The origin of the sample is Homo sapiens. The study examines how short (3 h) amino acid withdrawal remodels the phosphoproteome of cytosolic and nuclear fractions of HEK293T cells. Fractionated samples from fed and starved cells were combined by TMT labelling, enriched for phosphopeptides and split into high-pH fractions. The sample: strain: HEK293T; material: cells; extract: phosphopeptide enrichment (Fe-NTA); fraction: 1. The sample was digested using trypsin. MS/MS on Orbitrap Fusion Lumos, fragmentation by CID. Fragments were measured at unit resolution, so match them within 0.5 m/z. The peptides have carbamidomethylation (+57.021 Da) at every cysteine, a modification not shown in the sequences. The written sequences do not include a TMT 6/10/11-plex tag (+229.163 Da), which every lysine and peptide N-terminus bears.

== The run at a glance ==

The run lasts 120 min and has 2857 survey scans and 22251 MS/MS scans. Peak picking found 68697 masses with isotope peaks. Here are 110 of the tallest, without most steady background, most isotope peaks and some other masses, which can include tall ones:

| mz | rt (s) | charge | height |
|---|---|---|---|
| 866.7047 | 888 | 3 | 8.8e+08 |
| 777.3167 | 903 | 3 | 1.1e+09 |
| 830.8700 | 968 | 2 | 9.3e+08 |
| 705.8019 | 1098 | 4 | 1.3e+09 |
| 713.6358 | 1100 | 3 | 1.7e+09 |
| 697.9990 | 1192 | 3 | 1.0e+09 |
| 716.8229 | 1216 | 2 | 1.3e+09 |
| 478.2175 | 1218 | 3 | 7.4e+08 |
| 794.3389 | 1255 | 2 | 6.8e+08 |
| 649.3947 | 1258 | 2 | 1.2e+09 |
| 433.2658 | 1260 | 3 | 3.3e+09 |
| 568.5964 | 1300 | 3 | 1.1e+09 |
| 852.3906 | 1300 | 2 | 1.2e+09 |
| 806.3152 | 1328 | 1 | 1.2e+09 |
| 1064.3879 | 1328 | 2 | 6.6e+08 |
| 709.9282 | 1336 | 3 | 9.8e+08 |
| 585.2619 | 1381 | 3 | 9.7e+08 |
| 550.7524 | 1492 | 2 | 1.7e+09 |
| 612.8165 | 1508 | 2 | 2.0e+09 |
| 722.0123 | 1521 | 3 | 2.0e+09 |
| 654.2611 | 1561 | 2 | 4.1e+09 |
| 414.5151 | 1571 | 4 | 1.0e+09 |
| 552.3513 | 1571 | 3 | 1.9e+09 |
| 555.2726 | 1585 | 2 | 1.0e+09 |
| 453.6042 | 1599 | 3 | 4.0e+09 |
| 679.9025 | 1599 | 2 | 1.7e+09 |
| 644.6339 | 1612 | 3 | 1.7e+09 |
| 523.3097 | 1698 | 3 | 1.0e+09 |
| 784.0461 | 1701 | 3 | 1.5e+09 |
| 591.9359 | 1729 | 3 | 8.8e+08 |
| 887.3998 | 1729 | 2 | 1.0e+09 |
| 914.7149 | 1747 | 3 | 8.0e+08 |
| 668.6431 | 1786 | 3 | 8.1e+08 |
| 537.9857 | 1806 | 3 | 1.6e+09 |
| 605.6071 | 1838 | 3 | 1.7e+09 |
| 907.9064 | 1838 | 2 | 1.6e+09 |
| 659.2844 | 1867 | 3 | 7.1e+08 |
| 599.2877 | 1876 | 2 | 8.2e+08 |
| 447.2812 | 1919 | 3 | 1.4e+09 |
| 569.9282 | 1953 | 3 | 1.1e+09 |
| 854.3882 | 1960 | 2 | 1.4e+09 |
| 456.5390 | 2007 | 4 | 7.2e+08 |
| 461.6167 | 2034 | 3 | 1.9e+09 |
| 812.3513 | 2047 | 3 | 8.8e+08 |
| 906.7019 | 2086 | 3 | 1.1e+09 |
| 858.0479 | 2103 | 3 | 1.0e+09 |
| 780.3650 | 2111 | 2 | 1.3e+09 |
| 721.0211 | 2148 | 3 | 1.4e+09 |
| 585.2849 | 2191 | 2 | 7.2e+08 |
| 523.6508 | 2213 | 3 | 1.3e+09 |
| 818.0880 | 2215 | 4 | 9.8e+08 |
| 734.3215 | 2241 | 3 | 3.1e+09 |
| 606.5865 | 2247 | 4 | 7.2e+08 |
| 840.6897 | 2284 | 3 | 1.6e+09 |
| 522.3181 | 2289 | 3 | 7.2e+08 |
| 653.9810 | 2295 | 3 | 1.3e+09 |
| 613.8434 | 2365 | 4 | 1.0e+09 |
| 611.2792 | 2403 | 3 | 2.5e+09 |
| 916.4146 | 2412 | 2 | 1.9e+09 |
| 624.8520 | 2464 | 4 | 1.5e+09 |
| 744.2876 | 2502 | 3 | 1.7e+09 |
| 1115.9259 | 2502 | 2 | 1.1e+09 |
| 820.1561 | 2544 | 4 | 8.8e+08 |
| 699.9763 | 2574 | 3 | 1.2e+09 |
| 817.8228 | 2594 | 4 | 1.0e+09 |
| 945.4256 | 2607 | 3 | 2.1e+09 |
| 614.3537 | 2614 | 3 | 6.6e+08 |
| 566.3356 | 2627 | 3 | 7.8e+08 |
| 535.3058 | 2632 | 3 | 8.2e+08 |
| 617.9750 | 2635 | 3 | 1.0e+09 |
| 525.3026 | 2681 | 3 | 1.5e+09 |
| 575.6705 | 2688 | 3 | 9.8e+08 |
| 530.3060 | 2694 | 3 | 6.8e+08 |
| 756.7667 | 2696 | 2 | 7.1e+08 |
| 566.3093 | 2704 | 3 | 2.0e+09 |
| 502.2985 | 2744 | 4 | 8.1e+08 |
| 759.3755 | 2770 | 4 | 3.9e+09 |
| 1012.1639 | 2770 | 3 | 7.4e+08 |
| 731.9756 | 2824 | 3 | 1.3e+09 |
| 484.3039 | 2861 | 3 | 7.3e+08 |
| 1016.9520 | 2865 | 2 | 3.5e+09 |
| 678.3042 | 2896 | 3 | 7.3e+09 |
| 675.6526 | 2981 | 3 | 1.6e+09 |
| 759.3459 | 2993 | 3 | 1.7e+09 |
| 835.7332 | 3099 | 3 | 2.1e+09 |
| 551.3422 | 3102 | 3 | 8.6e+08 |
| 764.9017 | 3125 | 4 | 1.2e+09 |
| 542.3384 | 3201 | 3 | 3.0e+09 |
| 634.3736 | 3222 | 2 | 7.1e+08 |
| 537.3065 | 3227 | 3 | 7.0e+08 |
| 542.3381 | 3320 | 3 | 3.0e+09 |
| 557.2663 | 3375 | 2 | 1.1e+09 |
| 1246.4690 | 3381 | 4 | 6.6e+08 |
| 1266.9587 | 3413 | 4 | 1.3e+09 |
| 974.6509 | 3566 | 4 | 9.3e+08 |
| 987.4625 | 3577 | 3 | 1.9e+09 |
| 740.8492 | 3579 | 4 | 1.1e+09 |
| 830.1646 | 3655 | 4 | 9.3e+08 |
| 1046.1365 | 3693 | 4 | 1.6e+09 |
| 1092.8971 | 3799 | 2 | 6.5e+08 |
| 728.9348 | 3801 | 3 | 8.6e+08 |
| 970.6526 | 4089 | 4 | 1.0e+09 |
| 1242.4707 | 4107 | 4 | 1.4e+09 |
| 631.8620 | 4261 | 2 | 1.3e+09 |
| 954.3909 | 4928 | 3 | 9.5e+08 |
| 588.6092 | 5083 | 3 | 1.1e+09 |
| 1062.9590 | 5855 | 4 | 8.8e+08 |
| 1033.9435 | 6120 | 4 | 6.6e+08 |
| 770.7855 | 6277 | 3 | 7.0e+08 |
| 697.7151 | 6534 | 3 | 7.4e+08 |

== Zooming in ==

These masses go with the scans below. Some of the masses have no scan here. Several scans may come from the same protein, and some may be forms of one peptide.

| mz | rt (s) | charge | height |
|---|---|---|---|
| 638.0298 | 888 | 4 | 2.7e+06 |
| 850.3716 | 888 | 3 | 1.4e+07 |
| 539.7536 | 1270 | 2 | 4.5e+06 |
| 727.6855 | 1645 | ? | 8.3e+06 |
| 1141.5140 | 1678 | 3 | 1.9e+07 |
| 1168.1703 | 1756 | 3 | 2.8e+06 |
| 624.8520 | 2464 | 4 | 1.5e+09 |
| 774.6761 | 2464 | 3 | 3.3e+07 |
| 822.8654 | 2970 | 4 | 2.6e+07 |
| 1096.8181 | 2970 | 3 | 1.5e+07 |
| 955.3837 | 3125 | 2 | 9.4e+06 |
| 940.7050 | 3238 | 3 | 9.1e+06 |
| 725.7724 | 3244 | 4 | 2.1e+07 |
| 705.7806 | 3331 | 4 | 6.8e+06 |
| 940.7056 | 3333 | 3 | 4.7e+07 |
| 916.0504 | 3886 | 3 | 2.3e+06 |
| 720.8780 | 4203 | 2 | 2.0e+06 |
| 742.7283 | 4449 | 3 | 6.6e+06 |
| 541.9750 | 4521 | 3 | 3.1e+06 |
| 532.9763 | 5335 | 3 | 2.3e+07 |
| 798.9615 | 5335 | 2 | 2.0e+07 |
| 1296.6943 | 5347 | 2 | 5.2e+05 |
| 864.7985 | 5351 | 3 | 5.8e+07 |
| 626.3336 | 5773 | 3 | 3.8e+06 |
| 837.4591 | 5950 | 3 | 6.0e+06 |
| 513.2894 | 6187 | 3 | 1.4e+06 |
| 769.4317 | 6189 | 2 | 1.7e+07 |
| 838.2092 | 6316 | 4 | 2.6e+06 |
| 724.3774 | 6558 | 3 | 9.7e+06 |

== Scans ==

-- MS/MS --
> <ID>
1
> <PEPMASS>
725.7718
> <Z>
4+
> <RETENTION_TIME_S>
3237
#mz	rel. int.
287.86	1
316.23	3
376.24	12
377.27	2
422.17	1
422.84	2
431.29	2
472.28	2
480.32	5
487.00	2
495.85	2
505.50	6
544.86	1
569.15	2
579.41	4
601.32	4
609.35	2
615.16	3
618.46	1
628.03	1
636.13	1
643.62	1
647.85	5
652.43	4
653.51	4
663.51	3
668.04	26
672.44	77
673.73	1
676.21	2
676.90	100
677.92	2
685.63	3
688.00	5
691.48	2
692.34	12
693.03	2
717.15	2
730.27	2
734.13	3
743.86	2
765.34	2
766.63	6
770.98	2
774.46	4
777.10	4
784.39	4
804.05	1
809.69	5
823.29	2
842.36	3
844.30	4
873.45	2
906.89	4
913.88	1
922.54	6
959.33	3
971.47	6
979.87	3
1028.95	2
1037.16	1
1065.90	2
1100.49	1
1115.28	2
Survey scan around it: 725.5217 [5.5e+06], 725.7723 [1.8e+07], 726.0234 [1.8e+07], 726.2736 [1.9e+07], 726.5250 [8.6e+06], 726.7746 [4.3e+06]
Sequence: ELEENDS(+79.97)ENS(+79.97)EFEDDGS(+79.97)EK
Confidence: about even
Source protein: 17S U2 SnRNP complex component HTATSF1 (HTATSF1, O43719), if the peptide is right
Ion assignments:
376.24  y1 +K
672.44  y3 +S(+79.97)E
472.28  b2 +EL
601.32  b3 +E
906.89  b12^2
316.23  y4-H3PO4^2
774.46  y11-H3PO4^2
784.39  b11-H3PO4^2
377.27  y1 isotope

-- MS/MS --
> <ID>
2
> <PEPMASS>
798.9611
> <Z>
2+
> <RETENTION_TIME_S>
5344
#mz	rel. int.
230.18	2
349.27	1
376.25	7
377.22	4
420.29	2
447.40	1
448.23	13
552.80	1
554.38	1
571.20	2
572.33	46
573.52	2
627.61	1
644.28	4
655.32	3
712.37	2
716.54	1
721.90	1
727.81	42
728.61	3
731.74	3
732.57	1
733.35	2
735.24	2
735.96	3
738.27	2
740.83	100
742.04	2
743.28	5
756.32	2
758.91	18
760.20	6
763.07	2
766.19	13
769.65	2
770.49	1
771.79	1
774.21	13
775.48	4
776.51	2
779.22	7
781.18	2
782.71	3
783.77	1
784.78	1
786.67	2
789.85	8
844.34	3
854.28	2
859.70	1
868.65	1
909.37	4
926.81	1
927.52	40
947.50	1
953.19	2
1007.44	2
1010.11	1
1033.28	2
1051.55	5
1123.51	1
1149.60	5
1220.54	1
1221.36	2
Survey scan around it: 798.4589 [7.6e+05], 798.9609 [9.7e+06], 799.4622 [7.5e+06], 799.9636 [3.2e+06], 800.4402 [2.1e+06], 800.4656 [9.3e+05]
Sequence: FAPVVTT(+79.97)PVK
Confidence: almost certain
Source protein: Histone-lysine N-methyltransferase 2B (KMT2B, Q9UMN6)
Ion assignments:
376.25  y1 +K
572.33  y3 +PV
1149.60  y8
377.22  b1 +F
448.23  b2 +A
644.28  b4 +PV
743.28  b5 +V
844.34  b6 +T
655.32  y4-H3PO4
756.32  y5-H3PO4
1051.55  y8-H3PO4
927.52  b7-H3PO4
1007.44  b7-H2O
789.85  precursor-H2O^2
573.52  y3 isotope

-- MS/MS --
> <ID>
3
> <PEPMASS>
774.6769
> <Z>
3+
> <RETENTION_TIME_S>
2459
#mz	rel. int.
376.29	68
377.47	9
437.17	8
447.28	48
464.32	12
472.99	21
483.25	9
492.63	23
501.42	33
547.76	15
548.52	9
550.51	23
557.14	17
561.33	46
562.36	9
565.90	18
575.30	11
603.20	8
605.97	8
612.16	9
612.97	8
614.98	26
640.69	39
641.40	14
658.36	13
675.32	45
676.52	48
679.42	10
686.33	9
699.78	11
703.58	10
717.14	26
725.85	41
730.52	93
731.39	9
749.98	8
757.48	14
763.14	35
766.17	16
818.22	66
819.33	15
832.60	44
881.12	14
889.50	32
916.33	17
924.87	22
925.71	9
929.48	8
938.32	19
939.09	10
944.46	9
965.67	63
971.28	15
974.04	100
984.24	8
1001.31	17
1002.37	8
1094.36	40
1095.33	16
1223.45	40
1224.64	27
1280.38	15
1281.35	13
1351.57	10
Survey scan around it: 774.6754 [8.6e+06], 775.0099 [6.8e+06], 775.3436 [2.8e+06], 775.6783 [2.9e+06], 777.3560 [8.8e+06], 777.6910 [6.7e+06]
Sequence: TEDGGEFEEGAS(+79.97)ENNAK
Confidence: almost certain
Source protein: 17S U2 SnRNP complex component HTATSF1 (HTATSF1, O43719)
Ion assignments:
376.29  y1 +K
447.28  y2 +A
561.33  y3 +N
675.32  y4 +N
971.28  y6 +S(+79.97)E
550.51  y8^2 +GA
614.98  y9^2 +E
679.42  y10^2 +E
575.30  b3 +TED
818.22  b6 +GGE
1094.36  b8 +FE
547.76  b8^2
1223.45  b9 +E
612.16  b9^2
1280.38  b10 +G
640.69  b10^2
1351.57  b11 +A
676.52  b11^2
938.32  b15^2
974.04  b16^2 +A
658.36  y4-NH3
437.17  y6-H3PO4^2
944.46  y7-H3PO4
501.42  y8-H3PO4^2
565.90  y9-H3PO4^2
605.97  y9-H2O^2
557.14  b3-H2O
603.20  b9-H2O^2
832.60  b14-H3PO4^2
889.50  b15-H3PO4^2
929.48  b15-H2O^2
924.87  b16-H3PO4^2
377.47  y1 isotope
562.36  y3 isotope
819.33  b6 isotope
1095.33  b8 isotope
1224.64  b9 isotope
1281.35  b10 isotope

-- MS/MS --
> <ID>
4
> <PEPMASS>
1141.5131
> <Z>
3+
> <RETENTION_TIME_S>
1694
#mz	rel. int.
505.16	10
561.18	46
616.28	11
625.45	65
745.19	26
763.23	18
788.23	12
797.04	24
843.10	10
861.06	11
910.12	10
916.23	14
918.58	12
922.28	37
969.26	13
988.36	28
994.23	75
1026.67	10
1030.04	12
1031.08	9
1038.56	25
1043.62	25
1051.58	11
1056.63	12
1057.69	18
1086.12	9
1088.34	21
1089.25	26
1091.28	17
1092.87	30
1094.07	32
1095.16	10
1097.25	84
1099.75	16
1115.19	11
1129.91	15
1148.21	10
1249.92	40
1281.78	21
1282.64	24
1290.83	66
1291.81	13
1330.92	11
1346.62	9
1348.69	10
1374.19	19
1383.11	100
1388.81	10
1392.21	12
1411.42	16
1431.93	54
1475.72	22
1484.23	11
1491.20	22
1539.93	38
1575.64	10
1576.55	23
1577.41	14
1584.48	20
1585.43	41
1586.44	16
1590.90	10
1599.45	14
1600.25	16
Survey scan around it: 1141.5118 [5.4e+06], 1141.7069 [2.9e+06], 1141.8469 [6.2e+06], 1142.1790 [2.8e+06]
Sequence: DTDS(+79.97)DREAGTETGGENNDKEEEEK
Confidence: about even
Other candidates: DT(+79.97)DSDREAGTETGGENNDKEEEEK [less likely]; DTDSDREAGT(+79.97)ETGGENNDKEEEEK [less likely]; DTDSDREAGTET(+79.97)GGENNDKEEEEK [less likely]
Positional isomers that this scan does not fully resolve.
Source protein: Histone-lysine N-methyltransferase EZH2 (EZH2, Q15910)
Ion assignments, assuming the first:
505.16  y2 +EK
763.23  y4 +EE
1249.92  y6 +KE
625.45  y6^2
797.04  y9^2 +NND
918.58  y12^2 +GGE
969.26  y13^2 +T
1148.21  y17^2
1290.83  y19^2 +RE
861.06  y19^3
1431.93  y21^2 +S(+79.97)D
1539.93  y23^2 +TD
561.18  b3 +DTD
916.23  b15^2
1030.04  b17^2 +NN
1330.92  b20^2 +DKE
922.28  y21-H3PO4^3
994.23  y23-H3PO4^3
1038.56  b18-H3PO4^2
1281.78  b20-H3PO4^2 or y19-H2O^2

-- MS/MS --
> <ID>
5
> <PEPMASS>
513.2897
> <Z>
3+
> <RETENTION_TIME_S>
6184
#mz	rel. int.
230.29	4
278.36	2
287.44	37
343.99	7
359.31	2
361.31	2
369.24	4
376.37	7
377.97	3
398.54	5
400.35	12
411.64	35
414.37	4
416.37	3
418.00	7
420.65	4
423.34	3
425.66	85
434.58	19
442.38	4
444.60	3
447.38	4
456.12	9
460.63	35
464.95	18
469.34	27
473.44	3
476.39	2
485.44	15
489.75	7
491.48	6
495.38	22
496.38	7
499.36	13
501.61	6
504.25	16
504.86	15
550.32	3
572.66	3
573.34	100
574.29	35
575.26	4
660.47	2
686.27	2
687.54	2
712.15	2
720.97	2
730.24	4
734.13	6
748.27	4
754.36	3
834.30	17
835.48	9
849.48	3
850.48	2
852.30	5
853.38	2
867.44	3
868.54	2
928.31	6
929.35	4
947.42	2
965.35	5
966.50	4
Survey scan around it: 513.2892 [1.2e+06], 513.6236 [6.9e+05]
Sequence: ALS(+79.97)LGTIPSLTR
Confidence: highly likely
Source protein: Transmembrane protein 201 (TMEM201, Q5SNT2)
Ion assignments:
476.39  y4
573.34  y5 +P
287.44  y5^2
686.27  y6 +I
414.37  b2 +AL
852.30  b6
834.30  b6-H2O
434.58  b7-H3PO4^2
574.29  y5 isotope
835.48  b6-H2O isotope
853.38  b6 isotope

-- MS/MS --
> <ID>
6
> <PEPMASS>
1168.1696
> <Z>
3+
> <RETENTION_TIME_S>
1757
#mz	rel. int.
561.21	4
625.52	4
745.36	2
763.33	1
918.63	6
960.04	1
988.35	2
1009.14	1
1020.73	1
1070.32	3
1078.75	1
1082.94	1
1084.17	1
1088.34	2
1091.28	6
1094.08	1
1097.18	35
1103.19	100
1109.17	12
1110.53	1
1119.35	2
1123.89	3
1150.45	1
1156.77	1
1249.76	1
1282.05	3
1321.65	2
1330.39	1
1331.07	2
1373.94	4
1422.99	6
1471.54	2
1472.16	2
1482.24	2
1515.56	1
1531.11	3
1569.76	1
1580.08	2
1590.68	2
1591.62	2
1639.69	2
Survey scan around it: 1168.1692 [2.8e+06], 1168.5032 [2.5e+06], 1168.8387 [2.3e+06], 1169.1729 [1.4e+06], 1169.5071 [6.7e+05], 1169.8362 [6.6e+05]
Sequence: DTDS(+79.97)DREAGTET(+79.97)GGENNDKEEEEK
Confidence: more likely than not
Other candidates: DTDSDREAGT(+79.97)ET(+79.97)GGENNDKEEEEK [less likely]; DTDS(+79.97)DREAGT(+79.97)ETGGENNDKEEEEK [less likely]
Positional isomers that this scan does not fully resolve.
Source protein: Histone-lysine N-methyltransferase EZH2 (EZH2, Q15910)
Ion assignments, assuming the first:
625.52  y6^2
918.63  y12^2
1123.89  y15^2 +TET(+79.97)
561.21  b3 +DTD
1070.32  b17^2
1103.19  y16-H3PO4^2
1282.05  y19-H3PO4^2
1422.99  y21-H3PO4^2
1531.11  y23-H3PO4^2

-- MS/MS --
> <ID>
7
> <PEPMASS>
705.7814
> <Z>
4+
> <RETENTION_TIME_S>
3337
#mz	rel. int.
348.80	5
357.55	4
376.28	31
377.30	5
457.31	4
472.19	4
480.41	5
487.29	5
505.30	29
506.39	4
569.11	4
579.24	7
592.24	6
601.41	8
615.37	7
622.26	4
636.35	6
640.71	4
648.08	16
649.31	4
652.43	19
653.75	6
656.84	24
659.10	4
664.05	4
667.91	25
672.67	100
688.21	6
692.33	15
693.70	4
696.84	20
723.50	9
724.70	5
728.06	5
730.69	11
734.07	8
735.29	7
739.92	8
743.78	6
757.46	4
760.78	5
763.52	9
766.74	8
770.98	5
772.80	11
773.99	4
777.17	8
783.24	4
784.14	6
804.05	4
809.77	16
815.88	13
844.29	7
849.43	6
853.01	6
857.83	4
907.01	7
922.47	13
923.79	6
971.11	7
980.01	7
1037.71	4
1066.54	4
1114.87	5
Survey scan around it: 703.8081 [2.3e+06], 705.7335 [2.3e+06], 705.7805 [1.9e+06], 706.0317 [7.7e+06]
Sequence: ELEENDS(+79.97)ENS(+79.97)EFEDDGSEK
Confidence: almost certain
Source protein: 17S U2 SnRNP complex component HTATSF1 (HTATSF1, O43719)
Ion assignments:
376.28  y1 +K
505.30  y2 +E
592.24  y3 +S
472.19  b2 +EL
601.41  b3 +E
487.29  y2-H2O
636.35  b9-H3PO4^2
857.83  b12-H3PO4^2
922.47  b13-H3PO4^2 or y13-H2O^2
377.30  y1 isotope
506.39  y2 isotope

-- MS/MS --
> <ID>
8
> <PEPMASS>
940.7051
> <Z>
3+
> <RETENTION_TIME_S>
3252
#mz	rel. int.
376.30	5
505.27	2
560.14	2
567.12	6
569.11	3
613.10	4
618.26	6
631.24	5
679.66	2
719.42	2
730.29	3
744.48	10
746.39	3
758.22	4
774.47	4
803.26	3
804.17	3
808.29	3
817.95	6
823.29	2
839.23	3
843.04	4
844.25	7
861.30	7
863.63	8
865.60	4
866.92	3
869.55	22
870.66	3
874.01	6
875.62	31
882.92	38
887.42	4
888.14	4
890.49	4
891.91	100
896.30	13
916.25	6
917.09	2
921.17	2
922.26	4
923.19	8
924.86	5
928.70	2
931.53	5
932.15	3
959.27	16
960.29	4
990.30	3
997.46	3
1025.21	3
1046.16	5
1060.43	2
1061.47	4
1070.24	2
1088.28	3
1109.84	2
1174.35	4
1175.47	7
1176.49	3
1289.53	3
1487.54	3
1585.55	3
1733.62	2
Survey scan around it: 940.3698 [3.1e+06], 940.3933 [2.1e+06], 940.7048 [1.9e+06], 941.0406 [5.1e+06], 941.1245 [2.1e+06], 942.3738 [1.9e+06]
Sequence: ELEENDSENS(+79.97)EFEDDGS(+79.97)EK
Confidence: almost certain
Source protein: 17S U2 SnRNP complex component HTATSF1 (HTATSF1, O43719)
Ion assignments:
376.30  y1 +K
505.27  y2 +E
1088.28  y7
618.26  y8^2 +F
823.29  y11^2 +NS(+79.97)E
730.29  b4
1175.47  b8
1289.53  b9 +N
1585.55  b11 +S(+79.97)E
866.92  b12^2 +F
631.24  y4-H3PO4
746.39  y5-H3PO4
861.30  y6-H3PO4
990.30  y7-H3PO4
1070.24  y7-H2O
774.47  y11-H3PO4^2
1061.47  y16-H3PO4^2
679.66  b10-H3PO4^2
1487.54  b11-H3PO4
744.48  b11-H3PO4^2
817.95  b12-H3PO4^2
959.27  y6 or b6
1176.49  b8 isotope

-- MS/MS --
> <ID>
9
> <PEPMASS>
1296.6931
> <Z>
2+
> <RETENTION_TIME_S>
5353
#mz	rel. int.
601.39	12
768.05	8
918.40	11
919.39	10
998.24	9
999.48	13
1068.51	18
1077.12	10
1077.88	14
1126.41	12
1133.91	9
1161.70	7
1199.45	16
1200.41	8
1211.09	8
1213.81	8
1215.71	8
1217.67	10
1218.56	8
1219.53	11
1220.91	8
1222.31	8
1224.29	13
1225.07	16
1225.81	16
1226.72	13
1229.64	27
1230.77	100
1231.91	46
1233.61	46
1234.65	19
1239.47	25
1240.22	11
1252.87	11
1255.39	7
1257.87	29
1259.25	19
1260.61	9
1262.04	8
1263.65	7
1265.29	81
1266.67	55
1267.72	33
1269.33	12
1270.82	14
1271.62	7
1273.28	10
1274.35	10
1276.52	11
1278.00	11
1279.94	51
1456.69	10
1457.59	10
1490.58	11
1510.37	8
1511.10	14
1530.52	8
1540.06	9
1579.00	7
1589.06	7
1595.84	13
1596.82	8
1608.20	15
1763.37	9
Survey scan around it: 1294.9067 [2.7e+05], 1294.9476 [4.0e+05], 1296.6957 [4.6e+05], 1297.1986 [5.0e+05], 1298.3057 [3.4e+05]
Sequence: LPNNSSRPST(+79.97)PTINVLESK
Confidence: more likely than not
Other candidates: LPNNSSRPS(+79.97)TPTINVLESK [less likely]; LPNNSS(+79.97)RPSTPTINVLESK [less likely]; LPNNS(+79.97)SRPSTPTINVLESK [less likely]
Positional isomers that this scan does not fully resolve.
Source protein: Histone-lysine N-methyltransferase EZH2 (EZH2, Q15910)
Ion assignments, assuming the first:
918.40  y6
1229.64  y9 +PTI

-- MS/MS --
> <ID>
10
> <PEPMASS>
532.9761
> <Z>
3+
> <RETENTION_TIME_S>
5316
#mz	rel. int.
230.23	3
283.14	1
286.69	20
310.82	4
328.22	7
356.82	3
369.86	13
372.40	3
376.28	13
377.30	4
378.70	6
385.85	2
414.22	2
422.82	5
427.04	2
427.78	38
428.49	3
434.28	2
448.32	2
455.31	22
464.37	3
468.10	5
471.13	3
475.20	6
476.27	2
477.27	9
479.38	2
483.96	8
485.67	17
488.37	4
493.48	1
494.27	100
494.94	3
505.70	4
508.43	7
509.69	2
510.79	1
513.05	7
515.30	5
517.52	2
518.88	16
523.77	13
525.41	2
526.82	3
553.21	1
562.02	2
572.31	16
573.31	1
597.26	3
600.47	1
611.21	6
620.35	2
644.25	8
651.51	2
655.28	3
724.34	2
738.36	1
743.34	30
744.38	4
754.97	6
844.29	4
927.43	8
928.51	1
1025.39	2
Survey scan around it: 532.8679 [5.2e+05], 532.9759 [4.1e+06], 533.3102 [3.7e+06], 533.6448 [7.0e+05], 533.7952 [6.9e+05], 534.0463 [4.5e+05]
Same neutral mass as scan 2, in a different charge state and at about the same time. The peaks in common include scan 2's b4, b5, y1 and y3.
Sequence: FAPVVTT(+79.97)PVK
Confidence: almost certain
Source protein: Histone-lysine N-methyltransferase 2B (KMT2B, Q9UMN6)
Ion assignments:
376.28  y1 +K
475.20  y2 +V
572.31  y3 +P
286.69  y3^2
427.78  y5^2 +TT(+79.97)
477.27  y6^2 +V
644.25  b4
743.34  b5 +V
422.82  b6^2 +T
1025.39  b7 +T(+79.97)
655.28  y4-H3PO4
328.22  y4-H3PO4^2
378.70  y5-H3PO4^2
927.43  b7-H3PO4
464.37  b7-H3PO4^2
377.30  y1 isotope
476.27  y2 isotope
573.31  y3 isotope
744.38  b5 isotope
928.51  b7-H3PO4 isotope

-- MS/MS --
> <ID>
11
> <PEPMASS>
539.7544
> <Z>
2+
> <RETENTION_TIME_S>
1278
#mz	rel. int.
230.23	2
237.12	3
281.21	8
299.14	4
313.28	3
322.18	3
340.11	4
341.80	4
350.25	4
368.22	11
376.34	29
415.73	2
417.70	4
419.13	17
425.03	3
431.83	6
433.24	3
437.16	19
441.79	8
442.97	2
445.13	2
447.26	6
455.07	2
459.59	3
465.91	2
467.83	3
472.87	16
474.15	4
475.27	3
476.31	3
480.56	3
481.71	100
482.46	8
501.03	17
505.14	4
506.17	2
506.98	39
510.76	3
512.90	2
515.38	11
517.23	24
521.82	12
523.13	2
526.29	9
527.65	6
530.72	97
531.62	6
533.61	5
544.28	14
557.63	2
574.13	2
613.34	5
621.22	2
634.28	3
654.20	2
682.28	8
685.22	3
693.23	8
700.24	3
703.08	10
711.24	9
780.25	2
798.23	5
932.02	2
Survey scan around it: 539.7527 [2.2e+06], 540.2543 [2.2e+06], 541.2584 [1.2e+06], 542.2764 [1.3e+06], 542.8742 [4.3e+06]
Sequence: not identified

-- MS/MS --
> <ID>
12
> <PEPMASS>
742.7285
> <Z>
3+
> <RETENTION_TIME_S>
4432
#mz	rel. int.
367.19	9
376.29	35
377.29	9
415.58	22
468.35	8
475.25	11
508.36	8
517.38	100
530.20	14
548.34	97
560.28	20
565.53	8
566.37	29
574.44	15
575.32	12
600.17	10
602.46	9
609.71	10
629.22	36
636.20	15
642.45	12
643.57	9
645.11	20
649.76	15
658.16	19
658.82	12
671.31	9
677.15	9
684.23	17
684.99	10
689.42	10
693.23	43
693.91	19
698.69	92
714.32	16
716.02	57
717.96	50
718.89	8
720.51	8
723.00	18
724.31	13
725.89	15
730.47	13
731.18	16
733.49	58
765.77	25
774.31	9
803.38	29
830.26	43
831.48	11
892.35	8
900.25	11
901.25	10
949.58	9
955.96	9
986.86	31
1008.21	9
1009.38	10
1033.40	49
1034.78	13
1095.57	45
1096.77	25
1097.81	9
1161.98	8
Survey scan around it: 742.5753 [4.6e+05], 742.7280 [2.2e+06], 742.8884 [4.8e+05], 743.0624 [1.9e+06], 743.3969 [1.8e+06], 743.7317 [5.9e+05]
Sequence: VSTFSGRS(+79.97)PPAPPPYK
Confidence: more likely than not
Other candidates: VS(+79.97)TFSGRSPPAPPPYK [less likely]; VST(+79.97)FSGRSPPAPPPYK [less likely]
Positional isomers that this scan does not fully resolve.
Source protein: Histone-lysine N-methyltransferase 2B (KMT2B, Q9UMN6)
Ion assignments, assuming the first:
376.29  y1 +K
733.49  y4 +PPY
830.26  y5 +P
1095.57  y8 +PPA
548.34  y8^2
949.58  y15^2
517.38  b3 or b8-H3PO4^2
698.69  b12-H3PO4^2 or b11^2
377.29  y1 isotope
1096.77  y8 isotope

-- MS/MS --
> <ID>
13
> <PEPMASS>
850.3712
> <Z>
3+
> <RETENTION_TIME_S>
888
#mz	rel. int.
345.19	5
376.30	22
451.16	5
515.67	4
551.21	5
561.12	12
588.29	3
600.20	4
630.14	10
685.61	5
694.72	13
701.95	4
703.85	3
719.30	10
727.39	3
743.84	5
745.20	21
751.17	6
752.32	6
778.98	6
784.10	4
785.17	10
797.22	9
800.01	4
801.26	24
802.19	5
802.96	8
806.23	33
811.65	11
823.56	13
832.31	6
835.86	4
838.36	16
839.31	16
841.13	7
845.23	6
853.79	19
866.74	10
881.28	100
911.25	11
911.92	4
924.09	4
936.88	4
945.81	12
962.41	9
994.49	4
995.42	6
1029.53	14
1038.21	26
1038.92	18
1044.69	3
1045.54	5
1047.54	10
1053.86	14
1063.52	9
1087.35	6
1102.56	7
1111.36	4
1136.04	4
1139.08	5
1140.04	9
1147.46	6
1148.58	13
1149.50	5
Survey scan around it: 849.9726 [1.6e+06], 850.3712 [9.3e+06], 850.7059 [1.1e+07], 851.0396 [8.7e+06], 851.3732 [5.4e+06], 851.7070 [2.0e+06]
Sequence: DTDS(+79.97)DREAGTETGGENNDK
Confidence: highly likely
Other candidates: DT(+79.97)DSDREAGTETGGENNDK [less likely]
Positional isomers that this scan does not fully resolve.
Source protein: Histone-lysine N-methyltransferase EZH2 (EZH2, Q15910)
Ion assignments, assuming the first:
376.30  y1 +K
719.30  y4 +NND
962.41  y7 +GGE
1063.52  y8 +T
853.79  y14^2
911.25  y15^2 +D
345.19  b1 +D
561.12  b3 +TD
743.84  b11^2
1087.35  b18^2
1045.54  y8-H2O
945.81  y16-H3PO4^2
1053.86  y18-H3PO4^2
451.16  b6-H3PO4^2
1111.36  b7-NH3
515.67  b7-H3PO4^2
551.21  b8-H3PO4^2
694.72  b11-H3PO4^2
866.74  b15-H3PO4^2
924.09  b16-H3PO4^2
1038.92  b18-H3PO4^2
630.14  b4-H3PO4 or b10-H3PO4^2
745.20  b5-H3PO4 or b12-H3PO4^2

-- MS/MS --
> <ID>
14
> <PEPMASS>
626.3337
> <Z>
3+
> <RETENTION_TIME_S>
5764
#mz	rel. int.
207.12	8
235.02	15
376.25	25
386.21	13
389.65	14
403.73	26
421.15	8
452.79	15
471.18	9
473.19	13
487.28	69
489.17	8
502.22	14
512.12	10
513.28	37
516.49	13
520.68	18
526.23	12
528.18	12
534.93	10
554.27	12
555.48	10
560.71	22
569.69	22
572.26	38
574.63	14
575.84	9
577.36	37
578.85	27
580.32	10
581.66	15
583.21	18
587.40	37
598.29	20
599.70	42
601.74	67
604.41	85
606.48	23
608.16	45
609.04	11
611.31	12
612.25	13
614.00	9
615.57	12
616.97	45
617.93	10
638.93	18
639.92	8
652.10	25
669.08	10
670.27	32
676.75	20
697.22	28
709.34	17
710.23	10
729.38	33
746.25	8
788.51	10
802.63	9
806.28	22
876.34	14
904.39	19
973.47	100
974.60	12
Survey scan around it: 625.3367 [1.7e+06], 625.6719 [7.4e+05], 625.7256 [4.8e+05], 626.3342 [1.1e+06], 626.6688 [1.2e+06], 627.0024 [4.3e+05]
Sequence: SS(+79.97)SVPHPFQVTLLR
Confidence: more likely than not
Other candidates: S(+79.97)SSVPHPFQVTLLR [less likely]; SSS(+79.97)VPHPFQVTLLR [less likely]
Positional isomers that this scan does not fully resolve.
Source protein: Rho guanine nucleotide exchange factor 16 (ARHGEF16, Q5VV41)
Ion assignments, assuming the first:
502.22  y4
729.38  y6 +QV
973.47  y8 +PF
487.28  y8^2
604.41  y10^2 +PH
670.27  b4
904.39  b6 +PH
638.93  b9^2 +PFQ
386.21  b2-H3PO4
473.19  b3-H3PO4
572.26  b4-H3PO4
746.25  b12-H3PO4^2
876.34  y7 or a6
974.60  y8 isotope

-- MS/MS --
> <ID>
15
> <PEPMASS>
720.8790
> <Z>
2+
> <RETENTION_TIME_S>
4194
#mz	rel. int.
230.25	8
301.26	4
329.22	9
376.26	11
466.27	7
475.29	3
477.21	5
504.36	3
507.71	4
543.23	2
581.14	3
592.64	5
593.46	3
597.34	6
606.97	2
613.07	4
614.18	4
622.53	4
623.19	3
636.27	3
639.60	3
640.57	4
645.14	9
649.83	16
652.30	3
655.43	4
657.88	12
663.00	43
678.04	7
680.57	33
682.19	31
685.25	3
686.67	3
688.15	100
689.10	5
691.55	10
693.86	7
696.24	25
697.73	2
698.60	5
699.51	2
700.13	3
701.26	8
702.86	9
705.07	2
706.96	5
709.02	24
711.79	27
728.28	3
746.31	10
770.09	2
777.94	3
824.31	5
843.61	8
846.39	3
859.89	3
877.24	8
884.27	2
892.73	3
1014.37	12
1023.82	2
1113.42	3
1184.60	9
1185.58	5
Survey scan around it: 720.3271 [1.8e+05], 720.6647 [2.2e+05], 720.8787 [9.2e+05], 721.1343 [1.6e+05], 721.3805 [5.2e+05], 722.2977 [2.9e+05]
Sequence: VHMT(+79.97)WTK
Confidence: more likely than not
Other candidates: VHMTWT(+79.97)K [less likely]
Positional isomers that this scan does not fully resolve.
Source protein: Solute carrier family 12 member 6 (SLC12A6, Q9UHW9)
Ion assignments, assuming the first:
376.26  y1 +K
477.21  y2 +T
329.22  b1 +V
466.27  b2 +H
597.34  b3 +M
746.31  y4-H3PO4
1014.37  y6-H3PO4
507.71  y6-H3PO4^2
301.26  a1
711.79  precursor-H2O^2

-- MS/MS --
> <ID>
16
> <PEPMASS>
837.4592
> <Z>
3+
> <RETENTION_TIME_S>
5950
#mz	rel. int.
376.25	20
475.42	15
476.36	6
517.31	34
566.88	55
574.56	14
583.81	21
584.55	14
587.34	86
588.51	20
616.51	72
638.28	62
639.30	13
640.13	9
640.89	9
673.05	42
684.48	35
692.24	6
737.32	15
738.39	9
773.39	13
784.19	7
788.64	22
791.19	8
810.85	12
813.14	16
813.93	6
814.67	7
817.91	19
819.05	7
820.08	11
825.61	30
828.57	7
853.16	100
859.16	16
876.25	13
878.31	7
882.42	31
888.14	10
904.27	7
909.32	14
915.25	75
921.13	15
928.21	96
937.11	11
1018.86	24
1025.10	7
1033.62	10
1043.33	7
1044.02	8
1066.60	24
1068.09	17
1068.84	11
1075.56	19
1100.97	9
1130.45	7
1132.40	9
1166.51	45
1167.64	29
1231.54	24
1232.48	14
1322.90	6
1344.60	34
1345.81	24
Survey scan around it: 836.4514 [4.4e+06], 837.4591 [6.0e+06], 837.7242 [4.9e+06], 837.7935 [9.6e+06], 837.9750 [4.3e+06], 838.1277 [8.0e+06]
Sequence: PAS(+79.97)PASNVVVLPSGSTVYVK
Confidence: more likely than not
Other candidates: PASPAS(+79.97)NVVVLPSGSTVYVK [less likely]
Positional isomers that this scan does not fully resolve.
Source protein: BRCA2-interacting transcriptional repressor EMSY (EMSY, Q7Z589)
Ion assignments, assuming the first:
376.25  y1 +K
638.28  y3 +YV
737.32  y4 +V
1166.51  y9
583.81  y9^2
517.31  b8^2
1132.40  b9 +V
1231.54  b10 +V
616.51  b10^2
1344.60  b11 +L
673.05  b11^2
937.11  b17^2
1068.09  b19^2 +YV
1044.02  y19-H3PO4^2
878.31  b16-H2O^2
888.14  b17-H3PO4^2
1018.86  b18^2 or b19-H3PO4^2
639.30  y3 isotope
738.39  y4 isotope
1167.64  y9 isotope
1232.48  b10 isotope

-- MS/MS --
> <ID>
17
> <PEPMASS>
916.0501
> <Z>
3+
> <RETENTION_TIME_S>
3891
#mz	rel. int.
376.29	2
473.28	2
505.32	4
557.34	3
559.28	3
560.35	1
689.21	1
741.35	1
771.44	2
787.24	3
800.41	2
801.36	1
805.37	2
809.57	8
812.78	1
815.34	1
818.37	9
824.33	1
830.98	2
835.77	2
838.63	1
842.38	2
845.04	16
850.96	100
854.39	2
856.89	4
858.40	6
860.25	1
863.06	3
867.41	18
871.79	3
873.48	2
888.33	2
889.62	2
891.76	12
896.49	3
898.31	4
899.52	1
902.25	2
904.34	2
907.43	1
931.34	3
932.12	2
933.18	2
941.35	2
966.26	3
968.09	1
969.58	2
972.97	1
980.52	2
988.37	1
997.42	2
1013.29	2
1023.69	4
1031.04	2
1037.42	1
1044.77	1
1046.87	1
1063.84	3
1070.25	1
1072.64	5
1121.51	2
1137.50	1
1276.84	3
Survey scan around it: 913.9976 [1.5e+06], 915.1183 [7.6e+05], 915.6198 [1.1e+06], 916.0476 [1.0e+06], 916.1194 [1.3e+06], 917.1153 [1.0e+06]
Sequence: VLDEEGS(+79.97)EREFDEDS(+79.97)DEK
Confidence: almost certain
Source protein: 17S U2 SnRNP complex component HTATSF1 (HTATSF1, O43719)
Ion assignments:
505.32  y2 +EK
787.24  y4 +S(+79.97)D
966.26  y13^2
557.34  b3 +VLD
858.40  b12^2
1063.84  b15^2 +EDS(+79.97)
1121.51  b16^2 +D
809.57  b12-H3PO4^2
931.34  b14-H3PO4^2
1072.64  b16-H3PO4^2

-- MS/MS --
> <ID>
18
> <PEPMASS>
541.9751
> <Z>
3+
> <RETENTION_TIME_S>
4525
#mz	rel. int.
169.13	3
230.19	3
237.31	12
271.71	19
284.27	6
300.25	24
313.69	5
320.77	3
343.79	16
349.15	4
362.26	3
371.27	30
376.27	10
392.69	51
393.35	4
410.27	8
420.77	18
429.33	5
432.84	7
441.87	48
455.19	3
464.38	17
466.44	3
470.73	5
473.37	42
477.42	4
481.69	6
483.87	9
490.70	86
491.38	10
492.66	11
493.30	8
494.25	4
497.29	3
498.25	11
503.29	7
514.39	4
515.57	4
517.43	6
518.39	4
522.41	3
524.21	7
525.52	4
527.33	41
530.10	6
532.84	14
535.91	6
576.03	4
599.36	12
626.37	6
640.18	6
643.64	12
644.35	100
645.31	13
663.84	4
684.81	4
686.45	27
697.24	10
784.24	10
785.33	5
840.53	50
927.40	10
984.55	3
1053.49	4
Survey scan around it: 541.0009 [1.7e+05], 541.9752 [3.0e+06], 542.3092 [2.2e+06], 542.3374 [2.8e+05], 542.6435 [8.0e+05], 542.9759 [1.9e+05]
Sequence: TITVPVSGS(+79.97)PK
Confidence: almost certain
Source protein: BRCA2-interacting transcriptional repressor EMSY (EMSY, Q7Z589)
Ion assignments:
376.27  y1 +K
473.37  y2 +P
237.31  y2^2
640.18  y3 +S(+79.97)
320.77  y3^2
697.24  y4 +G
349.15  y4^2
784.24  y5 +S
392.69  y5^2
490.70  y7^2 +PV
644.35  b4
371.27  b5^2 +P
840.53  b6 +V
420.77  b6^2
927.40  b7 +S
464.38  b7^2
984.55  b8 +G
492.66  b8^2
271.71  y3-H3PO4^2
599.36  y4-H3PO4
300.25  y4-H3PO4^2
686.45  y5-H3PO4
343.79  y5-H3PO4^2
626.37  b4-H2O
483.87  b8-H2O^2
1053.49  b9-H3PO4
517.43  a3
441.87  y7-H3PO4^2 or y6^2
527.33  b9-H3PO4^2 or b3-H2O
645.31  b4 isotope

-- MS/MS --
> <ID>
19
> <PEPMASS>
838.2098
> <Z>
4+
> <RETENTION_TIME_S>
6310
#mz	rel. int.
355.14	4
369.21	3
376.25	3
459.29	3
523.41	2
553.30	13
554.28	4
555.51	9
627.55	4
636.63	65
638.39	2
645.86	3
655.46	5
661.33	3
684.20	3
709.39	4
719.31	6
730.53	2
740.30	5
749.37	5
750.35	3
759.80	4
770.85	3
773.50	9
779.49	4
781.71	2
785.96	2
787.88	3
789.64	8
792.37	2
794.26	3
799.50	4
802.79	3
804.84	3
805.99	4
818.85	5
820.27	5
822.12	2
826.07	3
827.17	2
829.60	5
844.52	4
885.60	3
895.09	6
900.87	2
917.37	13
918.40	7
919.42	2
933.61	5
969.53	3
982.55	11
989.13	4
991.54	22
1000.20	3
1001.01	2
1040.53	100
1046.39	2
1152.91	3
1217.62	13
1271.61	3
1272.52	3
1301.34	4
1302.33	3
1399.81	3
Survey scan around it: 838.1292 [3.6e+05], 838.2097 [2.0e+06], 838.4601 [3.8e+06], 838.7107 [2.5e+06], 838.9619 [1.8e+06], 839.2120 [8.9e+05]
Sequence: VEVSPVLRPPITTS(+79.97)PPVPQEPAPVPSPPR
Confidence: about even
Other candidates: VEVS(+79.97)PVLRPPITTSPPVPQEPAPVPSPPR [less likely]; VEVSPVLRPPIT(+79.97)TSPPVPQEPAPVPSPPR [less likely]
Positional isomers that this scan does not fully resolve.
Source protein: Histone-lysine N-methyltransferase 2B (KMT2B, Q9UMN6)
Ion assignments, assuming the first:
369.21  y3 +PPR
553.30  y5 +PS
749.37  y7 +PV
820.27  y8 +A
917.37  y9 +P
1046.39  y10 +E
1271.61  y12 +PQ
636.63  y12^2
555.51  b8^2
1040.53  b17^2
1217.62  b20^2 +PQE
844.52  b14-H3PO4^2
991.54  b17-H3PO4^2
554.28  y5 isotope

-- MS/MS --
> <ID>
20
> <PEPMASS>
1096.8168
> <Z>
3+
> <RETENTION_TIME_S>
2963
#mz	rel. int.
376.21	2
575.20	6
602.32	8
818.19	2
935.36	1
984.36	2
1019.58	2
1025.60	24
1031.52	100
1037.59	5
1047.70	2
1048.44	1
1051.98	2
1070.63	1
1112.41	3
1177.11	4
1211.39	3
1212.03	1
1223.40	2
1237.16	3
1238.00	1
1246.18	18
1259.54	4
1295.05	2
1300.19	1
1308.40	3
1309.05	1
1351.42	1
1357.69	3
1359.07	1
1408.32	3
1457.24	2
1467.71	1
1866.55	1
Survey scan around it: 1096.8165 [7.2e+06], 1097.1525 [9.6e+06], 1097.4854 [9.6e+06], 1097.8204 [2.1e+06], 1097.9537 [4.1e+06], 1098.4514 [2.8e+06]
Relative to scan 3, this peptide measures about 966.42 Da heavier. The peaks in common include scan 3's b3, b9, b11 and y1.
Sequence: TEDGGEFEEGASENNAKES(+79.97)S(+79.97)PEK
Confidence: highly likely
Other candidates: TEDGGEFEEGAS(+79.97)ENNAKESS(+79.97)PEK [less likely]
Positional isomers that this scan does not fully resolve.
Source protein: 17S U2 SnRNP complex component HTATSF1 (HTATSF1, O43719)
Ion assignments, assuming the first:
376.21  y1 +K
602.32  y3 +PE
1357.69  y20^2
575.20  b3 +TED
1223.40  b9
1351.42  b11 +GA
1112.41  b17^2
1177.11  b18^2 +E
1308.40  y20-H3PO4^2
1211.39  b19-H3PO4^2
1295.05  b20-H3PO4^2
1408.32  b22-H3PO4^2

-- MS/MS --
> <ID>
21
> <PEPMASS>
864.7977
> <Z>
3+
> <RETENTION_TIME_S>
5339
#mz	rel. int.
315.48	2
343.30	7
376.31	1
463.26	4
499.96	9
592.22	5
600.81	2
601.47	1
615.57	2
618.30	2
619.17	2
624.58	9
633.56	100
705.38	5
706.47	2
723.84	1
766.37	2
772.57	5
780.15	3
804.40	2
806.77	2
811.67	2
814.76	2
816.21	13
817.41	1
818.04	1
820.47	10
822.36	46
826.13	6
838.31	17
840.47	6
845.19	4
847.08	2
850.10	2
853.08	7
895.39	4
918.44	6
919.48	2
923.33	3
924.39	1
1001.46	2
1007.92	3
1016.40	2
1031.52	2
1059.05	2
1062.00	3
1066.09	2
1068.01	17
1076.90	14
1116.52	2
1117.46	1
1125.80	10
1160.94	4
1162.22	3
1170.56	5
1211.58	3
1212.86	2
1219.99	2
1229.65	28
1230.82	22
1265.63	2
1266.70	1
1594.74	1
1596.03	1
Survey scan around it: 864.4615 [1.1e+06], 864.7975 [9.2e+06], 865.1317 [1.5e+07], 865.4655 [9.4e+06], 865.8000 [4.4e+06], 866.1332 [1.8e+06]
Sequence: LPNNSSRPST(+79.97)PTINVLESK
Confidence: more likely than not
Other candidates: LPNNSSRPS(+79.97)TPTINVLESK [less likely]
Positional isomers that this scan does not fully resolve.
Source protein: Histone-lysine N-methyltransferase EZH2 (EZH2, Q15910)
Ion assignments, assuming the first:
463.26  y2 +SK
705.38  y4 +LE
804.40  y5 +V
918.44  y6 +N
1031.52  y7 +I
1229.65  y9 +PT
615.57  y9^2
1594.74  y12 +PST(+79.97)
1076.90  y17^2
1125.80  y18^2 +P
343.30  b1 +L
499.96  b7^2
838.31  b13^2
1211.58  y9-H2O
1068.01  y17-H2O^2
1116.52  y18-H2O^2
1265.63  b10-H3PO4
633.56  b10-H3PO4^2
706.47  y4 isotope
1230.82  y9 isotope
1266.70  b10-H3PO4 isotope

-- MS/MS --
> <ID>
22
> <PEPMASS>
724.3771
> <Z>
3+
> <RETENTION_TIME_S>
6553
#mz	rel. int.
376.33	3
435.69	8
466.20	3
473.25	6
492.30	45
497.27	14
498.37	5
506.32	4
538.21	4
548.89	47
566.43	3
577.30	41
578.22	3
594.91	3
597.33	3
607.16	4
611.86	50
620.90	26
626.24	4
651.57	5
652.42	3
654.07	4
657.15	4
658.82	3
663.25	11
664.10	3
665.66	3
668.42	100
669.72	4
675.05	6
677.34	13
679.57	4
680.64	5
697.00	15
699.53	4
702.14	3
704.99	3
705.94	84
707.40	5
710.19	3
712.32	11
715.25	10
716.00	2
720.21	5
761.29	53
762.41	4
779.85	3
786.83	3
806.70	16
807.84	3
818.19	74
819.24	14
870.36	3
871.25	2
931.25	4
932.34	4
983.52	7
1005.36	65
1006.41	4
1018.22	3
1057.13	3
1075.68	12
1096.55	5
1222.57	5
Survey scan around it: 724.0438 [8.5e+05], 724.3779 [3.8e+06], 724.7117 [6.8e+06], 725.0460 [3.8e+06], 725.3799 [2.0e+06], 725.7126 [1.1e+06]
Sequence: GPGGPFQLLGSLGPS(+79.97)PGPAR
Confidence: almost certain
Source protein: tRNA-splicing endonuclease subunit Sen54 (TSEN54, Q7Z6J9)
Ion assignments:
497.27  y5
761.29  y7 +PS(+79.97)
818.19  y8 +G
466.20  y9^2 +L
538.21  y11^2 +GS
594.91  y12^2 +L
715.25  y14^2 +QL
870.36  b7
983.52  b8 +L
492.30  b8^2
1096.55  b9 +L
548.89  b9^2
620.90  b11^2 +GS
677.34  b12^2 +L
705.94  b13^2 +G
663.25  y7-H3PO4
611.86  b11-H2O^2
668.42  b12-H2O^2
697.00  b13-H2O^2
577.30  b10^2 or b5-H2O
664.10  y7-H3PO4 isotope
762.41  y7 isotope
819.24  y8 isotope
871.25  b7 isotope

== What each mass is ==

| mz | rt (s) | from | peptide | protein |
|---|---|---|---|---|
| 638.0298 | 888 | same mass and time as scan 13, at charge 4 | DTDS(+79.97)DREAGTETGGENNDK (site uncertain) | EZH2 |
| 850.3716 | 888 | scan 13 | DTDS(+79.97)DREAGTETGGENNDK (site uncertain) | EZH2 |
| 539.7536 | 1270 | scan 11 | unlabelled | - |
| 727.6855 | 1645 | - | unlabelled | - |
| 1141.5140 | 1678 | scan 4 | DTDS(+79.97)DREAGTETGGENNDKEEEEK (site uncertain) | EZH2 |
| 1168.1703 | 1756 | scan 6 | DTDS(+79.97)DREAGTET(+79.97)GGENNDKEEEEK (site uncertain) | EZH2 |
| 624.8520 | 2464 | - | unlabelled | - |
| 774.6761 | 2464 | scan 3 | TEDGGEFEEGAS(+79.97)ENNAK | HTATSF1 |
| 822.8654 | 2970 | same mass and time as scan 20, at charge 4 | TEDGGEFEEGASENNAKES(+79.97)S(+79.97)PEK (site uncertain) | HTATSF1 |
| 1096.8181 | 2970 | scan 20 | TEDGGEFEEGASENNAKES(+79.97)S(+79.97)PEK (site uncertain) | HTATSF1 |
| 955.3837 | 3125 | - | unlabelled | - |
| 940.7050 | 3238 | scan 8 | ELEENDSENS(+79.97)EFEDDGS(+79.97)EK | HTATSF1 |
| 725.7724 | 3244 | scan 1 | ELEENDS(+79.97)ENS(+79.97)EFEDDGS(+79.97)EK (only a guess) | HTATSF1, if the peptide is right |
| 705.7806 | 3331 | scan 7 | ELEENDS(+79.97)ENS(+79.97)EFEDDGSEK | HTATSF1 |
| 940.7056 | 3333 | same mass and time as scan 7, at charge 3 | ELEENDS(+79.97)ENS(+79.97)EFEDDGSEK | HTATSF1 |
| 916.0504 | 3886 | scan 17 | VLDEEGS(+79.97)EREFDEDS(+79.97)DEK | HTATSF1 |
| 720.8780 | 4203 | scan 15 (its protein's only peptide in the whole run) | VHMT(+79.97)WTK (site uncertain) | SLC12A6 (rests on one peptide) |
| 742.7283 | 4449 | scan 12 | VSTFSGRS(+79.97)PPAPPPYK (site uncertain) | KMT2B |
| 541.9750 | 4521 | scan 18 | TITVPVSGS(+79.97)PK | EMSY |
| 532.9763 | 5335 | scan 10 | FAPVVTT(+79.97)PVK | KMT2B |
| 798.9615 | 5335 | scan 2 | FAPVVTT(+79.97)PVK | KMT2B |
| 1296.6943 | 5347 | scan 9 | LPNNSSRPST(+79.97)PTINVLESK (site uncertain) | EZH2 |
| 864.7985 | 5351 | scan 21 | LPNNSSRPST(+79.97)PTINVLESK (site uncertain) | EZH2 |
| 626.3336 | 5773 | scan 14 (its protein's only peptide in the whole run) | SS(+79.97)SVPHPFQVTLLR (site uncertain) | ARHGEF16 (rests on one peptide) |
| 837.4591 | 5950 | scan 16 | PAS(+79.97)PASNVVVLPSGSTVYVK (site uncertain) | EMSY |
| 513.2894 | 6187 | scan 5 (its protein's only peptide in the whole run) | ALS(+79.97)LGTIPSLTR | TMEM201 (rests on one peptide) |
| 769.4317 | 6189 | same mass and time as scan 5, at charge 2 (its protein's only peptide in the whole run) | ALS(+79.97)LGTIPSLTR | TMEM201 (rests on one peptide) |
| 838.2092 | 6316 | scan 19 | VEVSPVLRPPITTS(+79.97)PPVPQEPAPVPSPPR (site uncertain) | KMT2B |
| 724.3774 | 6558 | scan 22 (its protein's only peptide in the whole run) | GPGGPFQLLGSLGPS(+79.97)PGPAR | TSEN54 (rests on one peptide) |

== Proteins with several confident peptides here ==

- Scans 2, 10, 12 and 19: 3 peptides of Histone-lysine N-methyltransferase 2B (KMT2B, Q9UMN6). These scans cover residues 557-585, 707-716 and 2281-2296 of its 2715 residues.
- Scans 3, 7, 8, 17 and 20: 4 peptides of 17S U2 SnRNP complex component HTATSF1 (HTATSF1, O43719). These scans cover residues 434-456 and 591-627 of its 755 residues. Scan 1 may belong here too.
- Scans 4, 6, 9, 13 and 21: 3 peptides of Histone-lysine N-methyltransferase EZH2 (EZH2, Q15910). These scans cover residues 358-400 of its 746 residues.
- Scans 16 and 18: 2 peptides of BRCA2-interacting transcriptional repressor EMSY (EMSY, Q7Z589). These scans cover residues 171-190 and 230-240 of its 1322 residues.